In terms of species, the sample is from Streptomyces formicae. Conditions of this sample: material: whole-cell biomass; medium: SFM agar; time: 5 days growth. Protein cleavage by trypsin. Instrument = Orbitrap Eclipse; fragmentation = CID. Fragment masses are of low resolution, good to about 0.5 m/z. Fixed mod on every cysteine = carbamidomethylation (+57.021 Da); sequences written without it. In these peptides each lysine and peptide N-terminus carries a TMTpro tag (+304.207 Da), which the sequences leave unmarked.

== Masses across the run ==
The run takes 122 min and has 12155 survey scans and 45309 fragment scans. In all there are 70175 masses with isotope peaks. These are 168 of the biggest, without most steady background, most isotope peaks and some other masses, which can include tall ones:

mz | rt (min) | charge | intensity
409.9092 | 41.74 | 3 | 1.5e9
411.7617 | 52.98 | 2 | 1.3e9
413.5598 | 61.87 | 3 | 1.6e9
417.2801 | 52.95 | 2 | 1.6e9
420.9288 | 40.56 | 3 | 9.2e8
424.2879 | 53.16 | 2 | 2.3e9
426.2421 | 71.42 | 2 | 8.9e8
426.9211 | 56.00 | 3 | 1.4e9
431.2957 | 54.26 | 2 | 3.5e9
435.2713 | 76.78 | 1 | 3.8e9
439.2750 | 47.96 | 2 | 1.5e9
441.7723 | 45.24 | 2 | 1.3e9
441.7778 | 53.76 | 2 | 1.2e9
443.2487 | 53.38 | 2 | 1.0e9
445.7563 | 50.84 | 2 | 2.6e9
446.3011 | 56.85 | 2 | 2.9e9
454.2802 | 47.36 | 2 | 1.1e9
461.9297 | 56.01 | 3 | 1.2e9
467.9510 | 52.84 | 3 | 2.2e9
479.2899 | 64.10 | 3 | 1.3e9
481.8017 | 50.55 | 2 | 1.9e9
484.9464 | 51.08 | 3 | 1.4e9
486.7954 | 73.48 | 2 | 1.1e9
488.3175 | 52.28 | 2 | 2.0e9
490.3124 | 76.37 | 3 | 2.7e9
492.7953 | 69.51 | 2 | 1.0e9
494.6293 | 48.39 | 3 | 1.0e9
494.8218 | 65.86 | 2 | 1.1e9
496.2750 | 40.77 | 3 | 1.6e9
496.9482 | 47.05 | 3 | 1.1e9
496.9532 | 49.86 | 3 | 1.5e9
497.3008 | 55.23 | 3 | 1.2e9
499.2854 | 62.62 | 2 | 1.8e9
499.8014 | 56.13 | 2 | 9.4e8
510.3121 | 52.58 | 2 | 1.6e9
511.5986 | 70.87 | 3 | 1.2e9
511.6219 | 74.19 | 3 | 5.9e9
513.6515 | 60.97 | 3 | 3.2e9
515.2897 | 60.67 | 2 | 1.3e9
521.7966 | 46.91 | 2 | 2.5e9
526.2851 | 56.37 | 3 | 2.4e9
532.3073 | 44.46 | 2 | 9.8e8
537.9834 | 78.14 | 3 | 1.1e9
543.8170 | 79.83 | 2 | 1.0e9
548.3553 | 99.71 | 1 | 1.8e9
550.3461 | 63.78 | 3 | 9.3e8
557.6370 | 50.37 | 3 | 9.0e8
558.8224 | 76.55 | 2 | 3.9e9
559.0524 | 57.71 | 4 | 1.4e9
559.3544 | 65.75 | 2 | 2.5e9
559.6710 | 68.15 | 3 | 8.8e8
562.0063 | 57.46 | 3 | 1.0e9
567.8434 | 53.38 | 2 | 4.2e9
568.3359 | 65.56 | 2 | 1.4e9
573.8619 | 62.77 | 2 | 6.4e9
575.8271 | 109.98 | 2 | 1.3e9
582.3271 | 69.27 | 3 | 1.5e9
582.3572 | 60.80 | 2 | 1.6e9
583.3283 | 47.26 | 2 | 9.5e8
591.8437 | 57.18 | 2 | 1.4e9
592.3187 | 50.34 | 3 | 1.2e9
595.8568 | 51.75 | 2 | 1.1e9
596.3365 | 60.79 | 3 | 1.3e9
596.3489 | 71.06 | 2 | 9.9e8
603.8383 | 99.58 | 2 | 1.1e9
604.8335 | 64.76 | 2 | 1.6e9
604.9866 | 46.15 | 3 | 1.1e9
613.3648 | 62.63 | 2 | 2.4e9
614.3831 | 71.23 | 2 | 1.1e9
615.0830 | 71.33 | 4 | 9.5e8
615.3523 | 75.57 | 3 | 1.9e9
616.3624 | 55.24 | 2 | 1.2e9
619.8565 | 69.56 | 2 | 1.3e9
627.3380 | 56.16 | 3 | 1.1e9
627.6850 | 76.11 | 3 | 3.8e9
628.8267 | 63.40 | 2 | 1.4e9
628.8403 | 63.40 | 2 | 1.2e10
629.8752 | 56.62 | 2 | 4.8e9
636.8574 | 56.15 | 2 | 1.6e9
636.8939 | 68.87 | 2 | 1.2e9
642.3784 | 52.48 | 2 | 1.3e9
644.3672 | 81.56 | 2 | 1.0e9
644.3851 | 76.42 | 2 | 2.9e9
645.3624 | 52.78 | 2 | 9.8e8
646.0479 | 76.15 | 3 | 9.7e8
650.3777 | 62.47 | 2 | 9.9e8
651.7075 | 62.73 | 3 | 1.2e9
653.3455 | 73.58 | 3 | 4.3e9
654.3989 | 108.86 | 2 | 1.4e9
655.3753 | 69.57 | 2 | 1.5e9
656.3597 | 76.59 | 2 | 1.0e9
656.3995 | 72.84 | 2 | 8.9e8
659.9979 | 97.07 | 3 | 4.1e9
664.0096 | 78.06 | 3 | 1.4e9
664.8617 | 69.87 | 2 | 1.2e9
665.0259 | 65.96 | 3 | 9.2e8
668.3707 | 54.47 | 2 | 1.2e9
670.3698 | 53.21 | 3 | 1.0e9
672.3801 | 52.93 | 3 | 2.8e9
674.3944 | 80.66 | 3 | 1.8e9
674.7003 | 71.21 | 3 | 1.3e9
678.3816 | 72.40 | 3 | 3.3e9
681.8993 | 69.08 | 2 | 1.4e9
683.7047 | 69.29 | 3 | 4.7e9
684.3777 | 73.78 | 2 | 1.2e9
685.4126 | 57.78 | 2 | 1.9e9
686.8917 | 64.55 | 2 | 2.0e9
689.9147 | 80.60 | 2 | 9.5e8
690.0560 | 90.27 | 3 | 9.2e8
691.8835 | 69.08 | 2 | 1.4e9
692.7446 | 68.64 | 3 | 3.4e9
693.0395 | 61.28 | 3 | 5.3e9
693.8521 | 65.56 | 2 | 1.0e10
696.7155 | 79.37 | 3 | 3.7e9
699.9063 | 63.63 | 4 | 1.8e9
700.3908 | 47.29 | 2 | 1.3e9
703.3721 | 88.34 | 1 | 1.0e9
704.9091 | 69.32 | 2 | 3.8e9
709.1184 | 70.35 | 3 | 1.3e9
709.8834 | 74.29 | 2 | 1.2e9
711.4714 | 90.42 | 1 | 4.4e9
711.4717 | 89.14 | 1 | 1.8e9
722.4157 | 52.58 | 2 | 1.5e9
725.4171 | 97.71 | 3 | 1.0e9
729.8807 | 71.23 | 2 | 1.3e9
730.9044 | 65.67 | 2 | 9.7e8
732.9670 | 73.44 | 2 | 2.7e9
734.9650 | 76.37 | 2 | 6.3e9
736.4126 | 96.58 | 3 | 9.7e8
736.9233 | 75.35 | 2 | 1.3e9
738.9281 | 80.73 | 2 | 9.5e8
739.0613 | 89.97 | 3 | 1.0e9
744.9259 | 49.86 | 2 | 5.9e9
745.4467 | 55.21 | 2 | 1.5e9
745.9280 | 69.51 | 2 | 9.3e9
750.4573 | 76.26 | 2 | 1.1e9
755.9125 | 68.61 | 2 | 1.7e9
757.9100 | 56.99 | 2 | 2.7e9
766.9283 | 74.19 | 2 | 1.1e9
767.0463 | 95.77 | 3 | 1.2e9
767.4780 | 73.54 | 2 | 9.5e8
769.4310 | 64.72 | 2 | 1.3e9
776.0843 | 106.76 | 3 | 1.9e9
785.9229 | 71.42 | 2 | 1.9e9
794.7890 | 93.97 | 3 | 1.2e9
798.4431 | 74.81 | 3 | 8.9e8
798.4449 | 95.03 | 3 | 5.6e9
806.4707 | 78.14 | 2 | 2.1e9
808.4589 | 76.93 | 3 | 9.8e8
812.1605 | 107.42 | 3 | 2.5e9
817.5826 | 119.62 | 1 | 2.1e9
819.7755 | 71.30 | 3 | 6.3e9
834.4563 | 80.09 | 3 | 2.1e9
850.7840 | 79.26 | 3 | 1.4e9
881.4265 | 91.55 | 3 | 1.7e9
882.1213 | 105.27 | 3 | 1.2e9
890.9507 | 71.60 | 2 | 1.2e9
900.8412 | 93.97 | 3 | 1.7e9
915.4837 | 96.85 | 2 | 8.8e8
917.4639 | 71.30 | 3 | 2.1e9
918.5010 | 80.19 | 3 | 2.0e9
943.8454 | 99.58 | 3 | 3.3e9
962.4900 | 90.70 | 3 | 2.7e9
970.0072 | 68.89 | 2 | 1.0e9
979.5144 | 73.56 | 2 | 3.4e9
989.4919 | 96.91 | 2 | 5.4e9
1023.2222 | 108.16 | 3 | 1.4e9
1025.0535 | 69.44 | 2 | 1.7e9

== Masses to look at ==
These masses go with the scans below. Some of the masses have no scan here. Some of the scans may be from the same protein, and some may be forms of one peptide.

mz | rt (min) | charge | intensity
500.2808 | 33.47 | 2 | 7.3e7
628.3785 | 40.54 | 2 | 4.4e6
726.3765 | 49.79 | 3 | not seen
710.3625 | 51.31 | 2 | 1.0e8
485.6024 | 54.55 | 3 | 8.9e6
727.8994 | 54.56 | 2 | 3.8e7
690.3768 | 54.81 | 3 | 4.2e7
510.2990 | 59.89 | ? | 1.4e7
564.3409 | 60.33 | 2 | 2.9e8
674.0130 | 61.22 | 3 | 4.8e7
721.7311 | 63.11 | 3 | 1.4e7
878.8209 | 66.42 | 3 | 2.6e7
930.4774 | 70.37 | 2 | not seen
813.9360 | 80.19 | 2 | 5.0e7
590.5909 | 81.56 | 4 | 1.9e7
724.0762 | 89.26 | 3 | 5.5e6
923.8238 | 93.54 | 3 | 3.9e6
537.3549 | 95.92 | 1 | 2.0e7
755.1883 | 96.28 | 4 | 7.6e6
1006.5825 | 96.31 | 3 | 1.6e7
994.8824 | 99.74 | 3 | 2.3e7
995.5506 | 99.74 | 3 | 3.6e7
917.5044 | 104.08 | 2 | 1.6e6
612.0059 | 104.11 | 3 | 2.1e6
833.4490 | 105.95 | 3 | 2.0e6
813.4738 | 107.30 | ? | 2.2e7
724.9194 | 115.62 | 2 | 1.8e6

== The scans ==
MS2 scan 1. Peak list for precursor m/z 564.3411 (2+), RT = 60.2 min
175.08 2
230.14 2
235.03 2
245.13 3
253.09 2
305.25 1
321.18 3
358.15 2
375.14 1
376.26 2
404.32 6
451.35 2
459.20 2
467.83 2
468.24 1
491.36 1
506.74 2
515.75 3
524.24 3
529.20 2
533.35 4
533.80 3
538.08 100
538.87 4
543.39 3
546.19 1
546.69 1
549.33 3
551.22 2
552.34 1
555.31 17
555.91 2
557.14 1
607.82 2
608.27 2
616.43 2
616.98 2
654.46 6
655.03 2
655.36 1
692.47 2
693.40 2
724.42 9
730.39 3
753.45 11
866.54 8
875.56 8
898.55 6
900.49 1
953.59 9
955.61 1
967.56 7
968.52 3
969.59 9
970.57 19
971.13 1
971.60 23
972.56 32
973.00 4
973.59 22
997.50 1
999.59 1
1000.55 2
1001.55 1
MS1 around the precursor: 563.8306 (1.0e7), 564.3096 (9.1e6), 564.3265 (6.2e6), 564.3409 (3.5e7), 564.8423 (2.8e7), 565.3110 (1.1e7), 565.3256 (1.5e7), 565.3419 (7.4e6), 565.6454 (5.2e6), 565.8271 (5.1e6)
Labelled peaks: y1 (175.08) | y6 (724.42) | b1 (404.32) | b3 (654.46) | b4 (753.45) | b5 (866.54) | b6 (953.59) | y2-17 (245.13) | p-18^2 (555.31)
Best candidate: VSYVISR
Match probability: 99%
Source protein: Uncharacterized protein (KY5_8006, A0A291QNC9)

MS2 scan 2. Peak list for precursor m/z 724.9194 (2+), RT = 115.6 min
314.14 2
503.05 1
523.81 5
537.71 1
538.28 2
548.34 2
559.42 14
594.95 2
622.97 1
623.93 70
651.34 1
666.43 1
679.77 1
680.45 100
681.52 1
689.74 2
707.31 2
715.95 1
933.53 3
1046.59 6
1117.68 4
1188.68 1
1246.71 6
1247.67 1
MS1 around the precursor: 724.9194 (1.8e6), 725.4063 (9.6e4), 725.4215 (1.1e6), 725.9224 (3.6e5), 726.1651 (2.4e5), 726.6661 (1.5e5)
Labelled peaks: b5 (933.53) | b6 (1046.59) | b7 (1117.68) | b7^2 (559.42) | b8 (1246.71) | b8 iso1 (1247.67)
Best candidate: ILTDWLAELA
Match probability: 90%
Source protein: Putative epoxide hydrolase (KY5_0927c, A0A291Q382)

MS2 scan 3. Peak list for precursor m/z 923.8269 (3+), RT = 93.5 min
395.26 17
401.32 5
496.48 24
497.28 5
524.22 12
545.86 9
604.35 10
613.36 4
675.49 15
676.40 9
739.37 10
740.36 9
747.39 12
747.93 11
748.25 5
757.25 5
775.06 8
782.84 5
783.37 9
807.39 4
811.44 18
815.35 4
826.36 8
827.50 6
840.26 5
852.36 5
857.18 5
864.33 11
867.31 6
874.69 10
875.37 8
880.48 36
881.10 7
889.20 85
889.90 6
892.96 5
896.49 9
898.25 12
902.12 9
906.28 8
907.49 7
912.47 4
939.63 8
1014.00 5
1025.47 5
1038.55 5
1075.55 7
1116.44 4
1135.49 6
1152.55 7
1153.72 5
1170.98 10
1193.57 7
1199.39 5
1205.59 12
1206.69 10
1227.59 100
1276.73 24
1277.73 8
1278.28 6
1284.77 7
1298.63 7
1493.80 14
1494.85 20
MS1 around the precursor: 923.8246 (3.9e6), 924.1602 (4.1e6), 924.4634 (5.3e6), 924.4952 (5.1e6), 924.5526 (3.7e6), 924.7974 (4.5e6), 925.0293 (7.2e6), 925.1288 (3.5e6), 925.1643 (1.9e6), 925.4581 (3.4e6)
Labelled peaks: y6 (739.37) | y7 (826.36) | y8 (939.63) | y9 (1038.55) | y13 (1493.80) | y13^2 (747.39) | y14^2 (783.37) | y16^2 (889.90) | b3 (604.35) | b4 (675.49) | b7^2 (496.48) | b8^2 (545.86) | b9 (1205.59) | b10 (1276.73) | y16-18^2 (881.10) | b4 iso1 (676.40) | b9 iso1 (1206.69) | b10 iso1 (1277.73)
Best candidate: SLVAMNAVDAPATWVLSNHDVVR
Match probability: 99%
Source protein: Alpha-glucosidase (KY5_2226, A0A291Q728)

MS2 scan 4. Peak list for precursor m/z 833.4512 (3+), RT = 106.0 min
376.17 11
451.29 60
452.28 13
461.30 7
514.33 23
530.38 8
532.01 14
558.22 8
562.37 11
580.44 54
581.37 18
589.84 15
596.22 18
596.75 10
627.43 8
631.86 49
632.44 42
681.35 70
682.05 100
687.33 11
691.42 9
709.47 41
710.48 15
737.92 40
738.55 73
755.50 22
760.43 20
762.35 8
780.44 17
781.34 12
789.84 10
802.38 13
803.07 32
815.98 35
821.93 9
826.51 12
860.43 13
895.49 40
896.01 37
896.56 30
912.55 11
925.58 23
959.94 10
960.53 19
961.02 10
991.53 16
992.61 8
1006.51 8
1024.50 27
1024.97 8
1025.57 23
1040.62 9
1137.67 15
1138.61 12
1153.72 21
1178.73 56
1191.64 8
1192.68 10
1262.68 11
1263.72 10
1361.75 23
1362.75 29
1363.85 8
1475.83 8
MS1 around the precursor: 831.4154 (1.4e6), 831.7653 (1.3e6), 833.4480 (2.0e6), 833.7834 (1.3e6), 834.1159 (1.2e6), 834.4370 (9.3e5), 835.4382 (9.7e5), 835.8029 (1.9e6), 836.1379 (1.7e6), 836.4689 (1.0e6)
Labelled peaks: y1 (451.29) | y2 (580.44) | y3 (709.47) | y4 (780.44) | y5 (895.49) | y6 (1024.50) | y7 (1137.67) | b6 (991.53) | b7^2 (532.01) | b8 (1191.64) | b8^2 (596.22) | b9 (1262.68) | b9^2 (631.86) | b10 (1361.75) | b10^2 (681.35) | b11^2 (737.92) | b12^2 (802.38) | b13^2 (860.43) | b15^2 (959.94) | b16^2 (1024.97) | y2-18 (562.37) | y3-18 (691.42) | y4-18 (762.35) | y6-18 (1006.51) | y1 iso1 (452.28) | y2 iso1 (581.37) | y3 iso1 (710.48) | b6 iso1 (992.61) | y7 iso1 (1138.61) | b9 iso1 (1263.72)
Best candidate: LSMQQVAEAVIEDAEEK
Match probability: 99%
Source protein: Transcriptional regulatory protein PdtaR (KY5_1969c, A0A291Q683)

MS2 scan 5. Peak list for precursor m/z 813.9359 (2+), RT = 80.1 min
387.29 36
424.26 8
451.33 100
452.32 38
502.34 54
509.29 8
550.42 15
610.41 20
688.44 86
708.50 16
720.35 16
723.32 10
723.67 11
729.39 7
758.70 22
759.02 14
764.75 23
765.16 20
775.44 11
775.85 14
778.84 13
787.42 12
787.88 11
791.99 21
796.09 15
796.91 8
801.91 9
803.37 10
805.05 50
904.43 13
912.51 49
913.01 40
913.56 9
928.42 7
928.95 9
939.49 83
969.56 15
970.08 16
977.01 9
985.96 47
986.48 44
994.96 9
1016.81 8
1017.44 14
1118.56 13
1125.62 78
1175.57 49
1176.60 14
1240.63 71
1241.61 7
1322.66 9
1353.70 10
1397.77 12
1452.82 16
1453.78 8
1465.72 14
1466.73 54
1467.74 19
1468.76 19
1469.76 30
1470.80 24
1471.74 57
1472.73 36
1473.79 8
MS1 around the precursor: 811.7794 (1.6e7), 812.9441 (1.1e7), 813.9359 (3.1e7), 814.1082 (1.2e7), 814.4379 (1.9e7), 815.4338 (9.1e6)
Labelled peaks: y3 (387.29) | y4 (502.34) | y6 (688.44) | y7 (803.37) | y8 (904.43) | y9 (1017.44) | y10 (1118.56) | y11 (1175.57) | b2 (509.29) | b3 (610.41) | b4 (723.32) | b6 (939.49) | b8 (1125.62) | b9 (1240.63) | b10 (1353.70) | b11 (1452.82) | a1 (424.26) | p-18^2 (805.05) | y11 iso1 (1176.60) | b9 iso1 (1241.61) | b11 iso1 (1453.78)
Best candidate: FGTLTDADDLVR
Match probability: 99%
Source protein: Alpha-glucosidase (KY5_2226, A0A291Q728)

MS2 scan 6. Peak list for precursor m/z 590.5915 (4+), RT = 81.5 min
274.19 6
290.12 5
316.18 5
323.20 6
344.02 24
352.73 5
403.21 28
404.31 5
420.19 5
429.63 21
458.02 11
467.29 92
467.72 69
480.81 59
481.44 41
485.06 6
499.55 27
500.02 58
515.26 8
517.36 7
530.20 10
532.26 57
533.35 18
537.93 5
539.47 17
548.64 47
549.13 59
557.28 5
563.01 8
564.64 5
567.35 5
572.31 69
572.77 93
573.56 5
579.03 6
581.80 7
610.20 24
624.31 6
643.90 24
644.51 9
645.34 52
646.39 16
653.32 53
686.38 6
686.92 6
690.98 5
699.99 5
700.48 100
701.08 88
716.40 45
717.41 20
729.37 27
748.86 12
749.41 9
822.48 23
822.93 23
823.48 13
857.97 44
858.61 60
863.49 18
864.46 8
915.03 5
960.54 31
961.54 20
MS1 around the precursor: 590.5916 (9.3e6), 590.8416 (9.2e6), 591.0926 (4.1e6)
Labelled peaks: y2 (290.12) | y3 (403.21) | y4 (532.26) | y5 (645.34) | y5^2 (323.20) | y6 (716.40) | y7 (863.49) | y8 (960.54) | y8^2 (480.81) | b5^2 (458.02) | b9^2 (643.90) | b9^3 (429.63) | b10^2 (700.48) | b10^3 (467.29) | b11^2 (748.86) | b11^3 (500.02) | b12^2 (822.48) | b12^3 (548.64) | b13^2 (857.97) | b13^3 (572.31) | b14^3 (610.20) | b15^3 (653.32) | b17^3 (729.37) | y3 iso1 (404.31) | y4 iso1 (533.35) | y5 iso1 (646.39) | y6 iso1 (717.41) | y7 iso1 (864.46) | y8 iso1 (961.54)
Best candidate: RVTRPDGTVLPFALELDR
Match probability: 99%
Source protein: Acetoin dehydrogenase E1 component beta-subunit (KY5_0305, A0A291Q1C3)

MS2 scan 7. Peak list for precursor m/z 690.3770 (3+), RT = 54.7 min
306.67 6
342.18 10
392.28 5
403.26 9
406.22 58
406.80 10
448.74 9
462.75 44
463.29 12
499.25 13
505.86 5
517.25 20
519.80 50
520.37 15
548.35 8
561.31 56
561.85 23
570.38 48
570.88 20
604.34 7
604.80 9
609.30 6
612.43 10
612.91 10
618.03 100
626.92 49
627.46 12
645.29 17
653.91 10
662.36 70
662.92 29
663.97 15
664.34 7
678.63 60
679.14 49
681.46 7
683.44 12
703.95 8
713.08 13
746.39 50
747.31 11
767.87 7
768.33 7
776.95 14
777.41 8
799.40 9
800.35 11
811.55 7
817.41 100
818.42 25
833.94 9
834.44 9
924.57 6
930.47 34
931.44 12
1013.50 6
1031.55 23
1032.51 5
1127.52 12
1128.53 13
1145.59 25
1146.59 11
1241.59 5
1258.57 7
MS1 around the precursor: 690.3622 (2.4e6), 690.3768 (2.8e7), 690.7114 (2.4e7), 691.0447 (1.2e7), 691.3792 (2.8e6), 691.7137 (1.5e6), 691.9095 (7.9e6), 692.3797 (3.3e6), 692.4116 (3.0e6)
Labelled peaks: y4 (403.26) | y5 (517.25) | y6 (645.29) | y7 (746.39) | y8 (817.41) | y9 (930.47) | y10 (1031.55) | y11 (1145.59) | y12 (1258.57) | b3 (612.43) | b3^2 (306.67) | b4 (683.44) | b4^2 (342.18) | b5 (811.55) | b5^2 (406.22) | b6 (924.57) | b6^2 (462.75) | b7^2 (519.80) | b8^2 (570.38) | b9^2 (626.92) | b10^2 (662.36) | b11^2 (713.08) | b13^2 (834.44) | y8-18 (799.40) | y8-17 (800.35) | y10-18 (1013.50) | y11-17 (1128.53) | y12-17 (1241.59) | b8-18^2 (561.31) | b9-18^2 (618.03) | b11-18^2 (703.95) | b12-18^2 (767.87) | b2 or y5-18 (499.25) | b12^2 or y15-18^2 (776.95) | y7 iso1 (747.31) | y8 iso1 (818.42) | y9 iso1 (931.44) | y10 iso1 (1032.51) | y11 iso1 (1146.59)
Best candidate: GHLAQLNTIATQNGGNR
Match probability: 99%
Source protein: Bifunctional protein (KY5_1314c, A0A291Q3Z8)

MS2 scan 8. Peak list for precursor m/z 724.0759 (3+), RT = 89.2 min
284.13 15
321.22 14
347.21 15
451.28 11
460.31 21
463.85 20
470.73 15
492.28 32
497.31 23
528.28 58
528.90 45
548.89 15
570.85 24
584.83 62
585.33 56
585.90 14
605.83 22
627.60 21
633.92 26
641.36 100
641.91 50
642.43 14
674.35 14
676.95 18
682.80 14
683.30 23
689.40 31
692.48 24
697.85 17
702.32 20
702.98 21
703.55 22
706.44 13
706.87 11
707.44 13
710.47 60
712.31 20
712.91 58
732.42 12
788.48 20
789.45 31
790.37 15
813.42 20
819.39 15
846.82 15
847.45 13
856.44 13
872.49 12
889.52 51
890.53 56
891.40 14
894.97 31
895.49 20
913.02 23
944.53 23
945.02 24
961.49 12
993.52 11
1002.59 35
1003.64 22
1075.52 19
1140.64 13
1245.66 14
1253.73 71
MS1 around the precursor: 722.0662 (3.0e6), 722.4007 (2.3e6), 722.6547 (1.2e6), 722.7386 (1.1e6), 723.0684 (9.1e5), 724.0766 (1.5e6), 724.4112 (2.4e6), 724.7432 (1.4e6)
Labelled peaks: y3 (347.21) | y4 (460.31) | y6 (674.35) | y7 (788.48) | y8 (889.52) | y9 (1002.59) | b4^2 (321.22) | b7^2 (470.73) | b8^2 (528.28) | b9^2 (584.83) | b14^2 (856.44) | y8-17 (872.49) | b4 or b10^2 (641.36) | y9 iso1 (1003.64)
Best candidate: AAHGLADDLLTNTLLTAR
Match probability: 99%
Source protein: Coenzyme A biosynthesis bifunctional protein CoaBC (coaBC, A0A291Q443)

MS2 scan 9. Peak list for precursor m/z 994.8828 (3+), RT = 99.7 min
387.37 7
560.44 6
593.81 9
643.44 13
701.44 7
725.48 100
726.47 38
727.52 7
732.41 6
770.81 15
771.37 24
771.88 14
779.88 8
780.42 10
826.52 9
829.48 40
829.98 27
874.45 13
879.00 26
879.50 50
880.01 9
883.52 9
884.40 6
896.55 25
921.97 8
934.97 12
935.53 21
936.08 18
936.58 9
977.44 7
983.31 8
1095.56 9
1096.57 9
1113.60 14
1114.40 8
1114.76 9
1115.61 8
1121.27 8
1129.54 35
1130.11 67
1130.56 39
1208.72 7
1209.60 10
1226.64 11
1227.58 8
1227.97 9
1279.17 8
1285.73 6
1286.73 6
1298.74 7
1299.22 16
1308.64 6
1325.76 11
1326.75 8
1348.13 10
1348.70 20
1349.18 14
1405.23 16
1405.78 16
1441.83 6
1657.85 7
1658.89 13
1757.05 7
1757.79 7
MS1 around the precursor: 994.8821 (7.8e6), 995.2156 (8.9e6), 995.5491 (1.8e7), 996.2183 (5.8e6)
Labelled peaks: y3 (387.37) | y6 (725.48) | y7 (826.52) | y8 (883.52) | y10 (1113.60) | y11 (1226.64) | y12 (1325.76) | y18^2 (934.97) | b3 (560.44) | b10 (1285.73) | b10^2 (643.44) | b13^2 (780.42) | b14 (1657.85) | b14^2 (829.48) | b15 (1757.05) | b15^2 (879.00) | b16^2 (935.53) | b20^2 (1129.54) | b23^2 (1298.74) | b24^2 (1348.70) | b25^2 (1405.23) | y10-18 (1095.56) | y10-17 (1096.57) | y11-18 (1208.72) | y11-17 (1209.60) | y12-17 (1308.64) | y6 iso1 (726.47) | y8 iso1 (884.40) | y11 iso1 (1227.58) | y12 iso1 (1326.75)
Best candidate: LAAPTIDEAVDSAVVLDDGTPQLVIR
Match probability: 90%
Source protein: Uncharacterized protein (KY5_8006, A0A291QNC9)

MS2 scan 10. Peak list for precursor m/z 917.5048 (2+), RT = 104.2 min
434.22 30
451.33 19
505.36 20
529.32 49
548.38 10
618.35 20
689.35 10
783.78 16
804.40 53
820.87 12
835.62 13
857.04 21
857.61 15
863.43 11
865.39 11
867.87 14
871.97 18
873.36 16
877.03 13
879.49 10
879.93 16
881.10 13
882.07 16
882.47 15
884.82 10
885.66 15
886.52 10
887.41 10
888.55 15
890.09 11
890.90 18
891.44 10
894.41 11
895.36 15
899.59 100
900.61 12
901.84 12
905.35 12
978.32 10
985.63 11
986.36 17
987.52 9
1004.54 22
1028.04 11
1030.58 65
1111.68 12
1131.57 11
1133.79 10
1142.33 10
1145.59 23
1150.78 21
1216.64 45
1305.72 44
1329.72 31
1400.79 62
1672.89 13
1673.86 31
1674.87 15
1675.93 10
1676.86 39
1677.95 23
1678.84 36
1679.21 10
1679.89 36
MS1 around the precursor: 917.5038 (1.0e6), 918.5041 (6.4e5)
Labelled peaks: y5 (529.32) | y9 (1030.58) | y10 (1145.59) | y11 (1216.64) | y12 (1329.72) | y13 (1400.79) | b1 (434.22) | b2 (505.36) | b3 (618.35) | b4 (689.35) | b5 (804.40) | b6 (905.35) | b7 (1004.54) | b9 (1305.72) | b6-18 (887.41)
Best candidate: EALADTVWDLVAAR
Match probability: 99%
Source protein: Coenzyme A biosynthesis bifunctional protein CoaBC (coaBC, A0A291Q443)

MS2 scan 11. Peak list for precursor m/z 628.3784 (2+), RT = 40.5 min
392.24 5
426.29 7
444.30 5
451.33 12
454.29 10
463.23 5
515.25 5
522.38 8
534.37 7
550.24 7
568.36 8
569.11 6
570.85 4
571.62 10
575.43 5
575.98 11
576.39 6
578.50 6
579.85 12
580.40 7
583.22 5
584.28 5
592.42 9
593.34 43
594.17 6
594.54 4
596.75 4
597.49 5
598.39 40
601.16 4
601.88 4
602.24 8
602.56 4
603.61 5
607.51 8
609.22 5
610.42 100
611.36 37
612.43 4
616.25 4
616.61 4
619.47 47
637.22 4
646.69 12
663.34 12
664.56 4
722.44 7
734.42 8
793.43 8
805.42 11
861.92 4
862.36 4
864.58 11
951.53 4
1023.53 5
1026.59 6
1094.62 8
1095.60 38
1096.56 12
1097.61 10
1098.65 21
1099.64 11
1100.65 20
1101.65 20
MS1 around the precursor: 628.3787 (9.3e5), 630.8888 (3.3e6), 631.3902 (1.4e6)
Labelled peaks: y1 (451.33) | y2 (522.38) | y3 (593.34) | y4 (722.44) | y5 (793.43) | y6 (864.58) | b1 (392.24) | b2 (463.23) | b3 (534.37) | b4 (663.34) | b5 (734.42) | b6 (805.42) | y3-18 (575.43) | y3-17 (576.39) | p-18^2 (619.47) | y3 iso1 (594.17)
Best candidate: SAAEAAK
Match probability: 99%
Source protein: Bifunctional protein (KY5_1314c, A0A291Q3Z8)

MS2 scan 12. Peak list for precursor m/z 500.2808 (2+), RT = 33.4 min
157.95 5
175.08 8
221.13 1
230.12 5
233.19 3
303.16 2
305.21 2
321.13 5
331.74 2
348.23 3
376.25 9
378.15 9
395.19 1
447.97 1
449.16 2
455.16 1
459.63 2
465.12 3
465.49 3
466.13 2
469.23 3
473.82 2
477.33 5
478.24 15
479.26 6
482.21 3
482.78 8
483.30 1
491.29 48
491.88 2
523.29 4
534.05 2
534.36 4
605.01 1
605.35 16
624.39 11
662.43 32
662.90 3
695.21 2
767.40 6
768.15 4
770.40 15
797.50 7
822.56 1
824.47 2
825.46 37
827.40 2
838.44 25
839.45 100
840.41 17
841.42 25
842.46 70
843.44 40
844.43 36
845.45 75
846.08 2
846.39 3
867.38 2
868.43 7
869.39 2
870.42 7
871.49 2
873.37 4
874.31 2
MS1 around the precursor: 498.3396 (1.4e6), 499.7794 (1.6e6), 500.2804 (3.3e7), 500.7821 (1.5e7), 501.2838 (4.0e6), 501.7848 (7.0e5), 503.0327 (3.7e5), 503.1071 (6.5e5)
Labelled peaks: y1 (175.08) | y3 (395.19) | y5 (523.29) | y6 (624.39) | b1 (376.25) | b2 (477.33) | b3 (534.36) | b4 (605.35) | b5 (662.43) | b6 (825.46) | y2-17 (321.13) | y3-17 (378.15) | a1 (348.23) | a6 (797.50) | p-18^2 (491.29)
Best candidate: ATGAGYR
Match probability: 99%
Source protein: Bifunctional protein (KY5_1314c, A0A291Q3Z8)

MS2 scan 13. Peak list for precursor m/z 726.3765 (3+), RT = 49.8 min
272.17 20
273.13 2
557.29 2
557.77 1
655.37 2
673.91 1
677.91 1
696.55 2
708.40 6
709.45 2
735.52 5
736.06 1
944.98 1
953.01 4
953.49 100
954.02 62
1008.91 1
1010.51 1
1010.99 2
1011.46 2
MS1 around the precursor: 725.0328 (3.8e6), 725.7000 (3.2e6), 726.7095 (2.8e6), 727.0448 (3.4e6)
Labelled peaks: y2 (272.17) | y6 (708.40) | b4^2 (557.29) | b7^2 (735.52) | b11^2 (953.49)
Best candidate: KCTDQIDYTGDPR
Match probability: 90%
Source protein: Putative secreted protein (KY5_0636c, A0A291Q2F9)

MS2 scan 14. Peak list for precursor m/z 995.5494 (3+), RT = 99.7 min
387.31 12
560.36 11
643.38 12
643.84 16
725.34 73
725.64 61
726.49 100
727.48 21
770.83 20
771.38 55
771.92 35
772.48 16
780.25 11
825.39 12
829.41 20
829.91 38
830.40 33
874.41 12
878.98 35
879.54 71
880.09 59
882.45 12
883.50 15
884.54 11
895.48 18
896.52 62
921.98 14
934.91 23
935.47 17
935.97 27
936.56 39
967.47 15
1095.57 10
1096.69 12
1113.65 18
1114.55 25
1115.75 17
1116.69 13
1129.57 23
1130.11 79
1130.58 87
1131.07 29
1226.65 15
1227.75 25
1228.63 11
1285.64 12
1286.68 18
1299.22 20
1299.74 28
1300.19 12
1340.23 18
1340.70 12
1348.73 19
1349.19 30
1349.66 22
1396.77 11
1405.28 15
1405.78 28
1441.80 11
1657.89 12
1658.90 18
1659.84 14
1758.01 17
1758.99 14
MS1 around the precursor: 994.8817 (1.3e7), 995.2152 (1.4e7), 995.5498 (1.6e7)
Labelled peaks: y3 (387.31) | y6 (725.34) | y8 (883.50) | y10 (1113.65) | y11 (1226.65) | y18^2 (934.91) | b3 (560.36) | b10 (1285.64) | b13^2 (780.25) | b14 (1657.89) | b14^2 (829.91) | b15^2 (878.98) | b16^2 (935.97) | b20^2 (1129.57) | y10-18 (1095.57) | y8 iso1 (884.54)
Best candidate: LAAPTIDEAVDSAVVLDDGTPQLVIR with an M+2 precursor
Match probability: 70%
Other candidates: LAAPTIDEAVDSAVVLDDGTPQ(deam)LVIR with an M+1 precursor (20%)
Source protein: Uncharacterized protein (KY5_8006, A0A291QNC9)

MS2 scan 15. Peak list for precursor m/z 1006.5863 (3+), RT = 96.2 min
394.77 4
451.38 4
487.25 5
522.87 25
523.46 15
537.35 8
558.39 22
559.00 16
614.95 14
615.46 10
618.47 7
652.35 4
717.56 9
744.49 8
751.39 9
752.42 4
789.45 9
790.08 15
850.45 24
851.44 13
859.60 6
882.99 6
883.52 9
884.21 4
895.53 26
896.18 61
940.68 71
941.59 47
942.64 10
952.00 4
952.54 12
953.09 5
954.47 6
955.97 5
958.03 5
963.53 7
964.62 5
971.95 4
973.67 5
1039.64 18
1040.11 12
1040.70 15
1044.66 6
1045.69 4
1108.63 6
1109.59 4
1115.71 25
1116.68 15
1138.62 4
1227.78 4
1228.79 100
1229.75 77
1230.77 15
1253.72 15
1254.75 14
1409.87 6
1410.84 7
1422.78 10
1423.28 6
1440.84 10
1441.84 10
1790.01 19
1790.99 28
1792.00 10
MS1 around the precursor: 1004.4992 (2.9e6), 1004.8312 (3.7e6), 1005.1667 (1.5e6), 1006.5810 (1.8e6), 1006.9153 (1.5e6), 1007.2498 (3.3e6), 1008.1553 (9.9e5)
Labelled peaks: y7 (744.49) | y10 (1039.64) | y11 (1138.62) | y12 (1253.72) | y14 (1409.87) | y16^2 (789.45) | y18 (1790.01) | y18^2 (895.53) | y19^2 (952.00) | b3 (618.47) | b4 (717.56) | b5^2 (394.77) | b6 (859.60) | b7 (973.67) | b8 (1044.66) | b8^2 (522.87) | b9 (1115.71) | b9^2 (558.39) | b10 (1228.79) | b10^2 (614.95) | b12 (1440.84) | b16^2 (882.99) | y9 or b17^2 (940.68) | b12-18 or b27^2 (1422.78) | b8 iso1 (1045.69) | b9 iso1 (1116.68) | b10 iso1 (1229.75) | y12 iso1 (1254.75) | b12 iso1 (1441.84)
Best candidate: VTLVAANAALPDPAGVDVVPVGTAVQLR
Match probability: 99%
Source protein: Coenzyme A biosynthesis bifunctional protein CoaBC (coaBC, A0A291Q443)

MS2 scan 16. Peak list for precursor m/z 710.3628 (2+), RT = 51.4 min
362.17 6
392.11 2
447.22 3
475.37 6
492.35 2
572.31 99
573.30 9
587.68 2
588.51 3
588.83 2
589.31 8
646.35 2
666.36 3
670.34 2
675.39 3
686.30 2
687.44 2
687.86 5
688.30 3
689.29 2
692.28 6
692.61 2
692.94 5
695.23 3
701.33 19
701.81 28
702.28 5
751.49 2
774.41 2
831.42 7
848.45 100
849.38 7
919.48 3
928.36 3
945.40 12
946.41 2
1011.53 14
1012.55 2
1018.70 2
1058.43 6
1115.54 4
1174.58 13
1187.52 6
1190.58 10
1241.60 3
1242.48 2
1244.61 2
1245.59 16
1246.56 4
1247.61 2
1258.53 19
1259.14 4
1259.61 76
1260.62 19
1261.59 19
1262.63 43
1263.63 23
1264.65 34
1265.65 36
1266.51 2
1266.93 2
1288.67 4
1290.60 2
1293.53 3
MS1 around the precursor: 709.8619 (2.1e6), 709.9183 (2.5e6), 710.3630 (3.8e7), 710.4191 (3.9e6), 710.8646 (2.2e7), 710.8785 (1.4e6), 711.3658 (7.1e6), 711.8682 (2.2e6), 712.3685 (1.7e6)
Labelled peaks: y4 (572.31) | y5 (687.44) | y6 (774.41) | y8 (945.40) | y9 (1058.43) | b1 (362.17) | b2 (475.37) | b3 (589.31) | b4 (646.35) | b6 (848.45) | b7 (1011.53) | b8 (1174.58) | b9 (1245.59) | y5-17 (670.34) | y8-17 (928.36) | p-18^2 (701.33) | y4 iso1 (573.30) | b6 iso1 (849.38) | y8 iso1 (946.41) | b7 iso1 (1012.55) | b9 iso1 (1246.56)
Best candidate: GLNGSDYYAR
Match probability: 99%
Source protein: Bifunctional protein (KY5_1314c, A0A291Q3Z8)

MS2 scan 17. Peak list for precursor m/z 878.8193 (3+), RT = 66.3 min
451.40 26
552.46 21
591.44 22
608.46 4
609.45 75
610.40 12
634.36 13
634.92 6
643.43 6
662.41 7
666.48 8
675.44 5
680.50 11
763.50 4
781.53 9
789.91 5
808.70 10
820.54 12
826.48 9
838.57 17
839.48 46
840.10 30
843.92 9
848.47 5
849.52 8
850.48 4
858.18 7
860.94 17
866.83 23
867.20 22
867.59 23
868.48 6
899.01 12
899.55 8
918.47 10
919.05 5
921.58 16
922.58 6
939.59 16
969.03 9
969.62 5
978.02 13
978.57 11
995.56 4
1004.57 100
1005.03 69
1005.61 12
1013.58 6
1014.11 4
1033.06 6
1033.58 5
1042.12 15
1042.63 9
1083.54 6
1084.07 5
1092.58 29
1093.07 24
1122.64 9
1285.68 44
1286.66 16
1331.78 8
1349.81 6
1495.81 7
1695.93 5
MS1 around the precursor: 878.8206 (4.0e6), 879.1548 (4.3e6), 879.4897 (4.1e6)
Labelled peaks: y1 (451.40) | y2 (552.46) | y3 (609.45) | y4 (680.50) | y5 (781.53) | y6 (838.57) | y7 (939.59) | y11 (1349.81) | y11^2 (675.44) | b9 (1122.64) | b10 (1285.68) | b10^2 (643.43) | b12 (1495.81) | b14 (1695.93) | b14^2 (848.47) | b15^2 (899.01) | b17^2 (978.02) | b18^2 (1013.58) | b19^2 (1042.12) | b20^2 (1092.58) | y3-18 (591.44) | y4-18 (662.41) | y5-18 (763.50) | y6-18 (820.54) | y7-18 (921.58) | y11-18^2 (666.48) | b6-18 (849.52) | b10-18^2 (634.36) | b13-18^2 (789.91) | b14-18^2 (839.48) | b16-18^2 (918.47) | b17-18^2 (969.03) | b18-18^2 (1004.57) | b19-18^2 (1033.06) | b20-18^2 (1083.54) | y3 iso1 (610.40) | b6-18 iso1 (850.48) | b10 iso1 (1286.66)
Best candidate: TTASTTPGTYPITVTGTAGTK
Match probability: 99%
Source protein: Bifunctional protein (KY5_1314c, A0A291Q3Z8)

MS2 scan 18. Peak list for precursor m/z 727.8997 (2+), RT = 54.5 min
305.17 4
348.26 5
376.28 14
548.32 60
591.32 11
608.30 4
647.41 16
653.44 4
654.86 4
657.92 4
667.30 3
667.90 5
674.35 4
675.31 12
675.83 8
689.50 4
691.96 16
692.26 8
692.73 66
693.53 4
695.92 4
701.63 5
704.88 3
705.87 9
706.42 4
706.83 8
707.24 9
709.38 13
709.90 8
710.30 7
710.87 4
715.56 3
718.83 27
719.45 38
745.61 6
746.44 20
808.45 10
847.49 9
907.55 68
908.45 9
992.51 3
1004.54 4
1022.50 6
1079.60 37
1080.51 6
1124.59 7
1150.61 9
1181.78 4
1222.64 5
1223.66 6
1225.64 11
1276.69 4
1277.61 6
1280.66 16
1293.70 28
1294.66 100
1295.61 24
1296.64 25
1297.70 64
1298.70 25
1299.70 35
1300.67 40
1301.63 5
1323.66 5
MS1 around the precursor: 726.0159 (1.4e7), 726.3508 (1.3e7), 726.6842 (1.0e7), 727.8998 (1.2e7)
Labelled peaks: y5 (608.30) | y6 (709.38) | y7 (808.45) | y8 (907.55) | y9 (1022.50) | y10 (1079.60) | b1 (376.28) | b3 (548.32) | b4 (647.41) | b5 (746.44) | b6 (847.49) | b8 (1124.59) | b10 (1280.66) | y5-17 (591.32) | y6-17 (692.26) | y9-18 (1004.54) | b7-18 (992.51) | a1 (348.26) | p-18^2 (718.83) | y8 iso1 (908.45) | y10 iso1 (1080.51)
Best candidate: AGDVVTYNGVR
Match probability: 99%
Source protein: Bifunctional protein (KY5_1314c, A0A291Q3Z8)

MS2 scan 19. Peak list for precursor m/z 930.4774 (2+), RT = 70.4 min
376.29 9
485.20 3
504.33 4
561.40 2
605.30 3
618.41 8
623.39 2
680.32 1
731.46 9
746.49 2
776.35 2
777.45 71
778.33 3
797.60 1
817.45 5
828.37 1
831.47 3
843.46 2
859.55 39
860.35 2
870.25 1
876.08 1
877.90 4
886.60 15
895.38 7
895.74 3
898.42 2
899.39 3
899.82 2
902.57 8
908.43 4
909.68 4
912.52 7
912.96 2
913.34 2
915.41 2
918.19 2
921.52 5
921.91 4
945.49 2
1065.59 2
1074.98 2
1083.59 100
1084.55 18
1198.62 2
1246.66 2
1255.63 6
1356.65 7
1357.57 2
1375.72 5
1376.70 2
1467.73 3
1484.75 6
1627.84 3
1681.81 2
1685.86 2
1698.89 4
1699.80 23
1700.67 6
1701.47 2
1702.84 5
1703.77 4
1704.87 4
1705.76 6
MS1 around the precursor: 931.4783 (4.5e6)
Labelled peaks: y3 (485.20) | y9 (1083.59) | y10 (1198.62) | y11 (1255.63) | y12 (1356.65) | y13 (1484.75) | b1 (376.29) | b2 (504.33) | b3 (605.30) | b5 (777.45) | b7 (945.49) | b10 (1246.66) | b11 (1375.72) | b13 (1685.86) | y9-18 (1065.59) | y13-17 (1467.73) | p-18^2 (921.52) | b5 iso1 (778.33) | y9 iso1 (1084.55) | y12 iso1 (1357.57) | b11 iso1 (1376.70)
Best candidate: AQTGDPASTLEFYR
Match probability: 99%
Source protein: Alpha-glucosidase (KY5_2226, A0A291Q728)

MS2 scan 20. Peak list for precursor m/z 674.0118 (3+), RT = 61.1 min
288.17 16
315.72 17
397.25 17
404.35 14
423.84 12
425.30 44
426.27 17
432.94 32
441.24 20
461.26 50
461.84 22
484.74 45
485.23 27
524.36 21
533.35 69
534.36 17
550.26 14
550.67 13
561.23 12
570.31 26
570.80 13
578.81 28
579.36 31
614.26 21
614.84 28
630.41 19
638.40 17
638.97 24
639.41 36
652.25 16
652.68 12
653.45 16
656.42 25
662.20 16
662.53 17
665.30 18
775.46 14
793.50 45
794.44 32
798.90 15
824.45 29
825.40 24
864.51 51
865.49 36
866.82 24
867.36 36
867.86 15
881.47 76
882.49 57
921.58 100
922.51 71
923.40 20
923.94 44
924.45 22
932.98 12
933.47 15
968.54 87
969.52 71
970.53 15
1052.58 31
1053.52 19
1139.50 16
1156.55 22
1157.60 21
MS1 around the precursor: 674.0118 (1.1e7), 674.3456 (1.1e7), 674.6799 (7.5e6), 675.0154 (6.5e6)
Labelled peaks: y2 (288.17) | y3 (425.30) | y4 (524.36) | y7 (824.45) | y8 (881.47) | y8^2 (441.24) | y9 (968.54) | y9^2 (484.74) | y10^2 (550.26) | y11 (1156.55) | y11^2 (578.81) | y12^2 (614.26) | b1 (404.35) | b2 (533.35) | b3 (630.41) | b4 (793.50) | b5 (864.51) | b6 (921.58) | b7 (1052.58) | b14^2 (867.36) | b15^2 (923.94) | b4-18 (775.46) | y3 iso1 (426.27) | b2 iso1 (534.36) | b5 iso1 (865.49) | b6 iso1 (922.51) | b7 iso1 (1053.52)
Best candidate: VEPYAGMSGGDQVHLR
Match probability: 99%
Source protein: Uncharacterized protein (KY5_8006, A0A291QNC9)

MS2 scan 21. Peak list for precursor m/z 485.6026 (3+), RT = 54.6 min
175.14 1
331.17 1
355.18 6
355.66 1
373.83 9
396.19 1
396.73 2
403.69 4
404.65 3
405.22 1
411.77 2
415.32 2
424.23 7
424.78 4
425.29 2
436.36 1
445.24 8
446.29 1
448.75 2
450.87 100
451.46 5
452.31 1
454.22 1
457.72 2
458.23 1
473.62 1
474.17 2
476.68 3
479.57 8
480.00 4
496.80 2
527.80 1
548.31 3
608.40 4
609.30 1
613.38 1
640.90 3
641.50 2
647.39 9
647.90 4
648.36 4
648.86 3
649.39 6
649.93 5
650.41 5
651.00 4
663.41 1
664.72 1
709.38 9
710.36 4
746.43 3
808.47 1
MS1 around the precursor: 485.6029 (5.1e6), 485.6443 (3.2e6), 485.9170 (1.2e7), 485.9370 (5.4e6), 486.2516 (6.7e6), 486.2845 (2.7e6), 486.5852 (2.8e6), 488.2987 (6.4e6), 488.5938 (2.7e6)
Same neutral mass as scan 18, in a different charge state and at about the same time. The peaks in common include scan 18's b3, b4, b5, y5, y6 and y7.
Labelled peaks: y4 (445.24) | y5 (608.40) | y6 (709.38) | y6^2 (355.18) | y7 (808.47) | b3 (548.31) | b4 (647.39) | b5 (746.43) | b5^2 (373.83) | b6^2 (424.23) | b10^2 (640.90) | y4 iso1 (446.29) | y5 iso1 (609.30) | y6 iso1 (710.36)
Best candidate: AGDVVTYNGVR
Match probability: 99%
Source protein: Bifunctional protein (KY5_1314c, A0A291Q3Z8)

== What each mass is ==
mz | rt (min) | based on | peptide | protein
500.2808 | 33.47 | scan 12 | ATGAGYR | Bifunctional protein (A0A291Q3Z8)
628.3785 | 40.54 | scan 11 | SAAEAAK | Bifunctional protein (A0A291Q3Z8)
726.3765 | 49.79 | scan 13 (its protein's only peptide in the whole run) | KCTDQIDYTGDPR | Putative secreted protein (A0A291Q2F9) (rests on one peptide)
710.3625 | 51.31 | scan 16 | GLNGSDYYAR | Bifunctional protein (A0A291Q3Z8)
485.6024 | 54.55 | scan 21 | AGDVVTYNGVR | Bifunctional protein (A0A291Q3Z8)
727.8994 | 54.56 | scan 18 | AGDVVTYNGVR | Bifunctional protein (A0A291Q3Z8)
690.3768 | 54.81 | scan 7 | GHLAQLNTIATQNGGNR | Bifunctional protein (A0A291Q3Z8)
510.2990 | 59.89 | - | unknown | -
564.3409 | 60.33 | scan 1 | VSYVISR | Uncharacterized protein (A0A291QNC9)
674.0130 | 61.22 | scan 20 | VEPYAGMSGGDQVHLR | Uncharacterized protein (A0A291QNC9)
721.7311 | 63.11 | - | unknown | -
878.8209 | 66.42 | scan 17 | TTASTTPGTYPITVTGTAGTK | Bifunctional protein (A0A291Q3Z8)
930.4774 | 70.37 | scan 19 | AQTGDPASTLEFYR | Alpha-glucosidase (A0A291Q728)
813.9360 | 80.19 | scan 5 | FGTLTDADDLVR | Alpha-glucosidase (A0A291Q728)
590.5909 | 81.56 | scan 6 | RVTRPDGTVLPFALELDR | Acetoin dehydrogenase E1 component beta-subunit (A0A291Q1C3)
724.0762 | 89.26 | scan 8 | AAHGLADDLLTNTLLTAR | coaBC
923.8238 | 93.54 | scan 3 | SLVAMNAVDAPATWVLSNHDVVR | Alpha-glucosidase (A0A291Q728)
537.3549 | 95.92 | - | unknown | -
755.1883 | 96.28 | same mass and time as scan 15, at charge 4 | VTLVAANAALPDPAGVDVVPVGTAVQLR | coaBC
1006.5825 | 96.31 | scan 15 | VTLVAANAALPDPAGVDVVPVGTAVQLR | coaBC
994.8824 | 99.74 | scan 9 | LAAPTIDEAVDSAVVLDDGTPQLVIR | Uncharacterized protein (A0A291QNC9)
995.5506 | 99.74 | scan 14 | LAAPTIDEAVDSAVVLDDGTPQLVIR with an M+2 precursor (uncertain) | Uncharacterized protein (A0A291QNC9)
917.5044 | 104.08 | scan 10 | EALADTVWDLVAAR | coaBC
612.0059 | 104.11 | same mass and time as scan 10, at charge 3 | EALADTVWDLVAAR | coaBC
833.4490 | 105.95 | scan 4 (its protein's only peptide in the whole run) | LSMQQVAEAVIEDAEEK | Transcriptional regulatory protein PdtaR (A0A291Q683) (rests on one peptide)
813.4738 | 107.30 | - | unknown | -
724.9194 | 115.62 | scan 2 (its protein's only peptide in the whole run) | ILTDWLAELA | Putative epoxide hydrolase (A0A291Q382) (rests on one peptide)

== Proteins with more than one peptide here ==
- Scans 1, 9, 14 and 20: 3 peptides of Uncharacterized protein (KY5_8006, A0A291QNC9). These scans cover residues 12-53 and 92-98 of its 115 residues.
- Scans 3, 5 and 19: 3 peptides of Alpha-glucosidase (KY5_2226, A0A291Q728). These scans cover residues 90-101, 319-341 and 449-462 of its 546 residues.
- Scans 7, 11, 12, 16, 17, 18 and 21: 6 peptides of Bifunctional protein (KY5_1314c, A0A291Q3Z8). These scans cover residues 591-611, 640-656, 658-664, 765-774, 858-864 and 1028-1038 of its 1063 residues.
- Scans 8, 10 and 15: 3 peptides of Coenzyme A biosynthesis bifunctional protein CoaBC (coaBC, A0A291Q443). These scans cover residues 95-112, 231-258 and 386-399 of its 401 residues.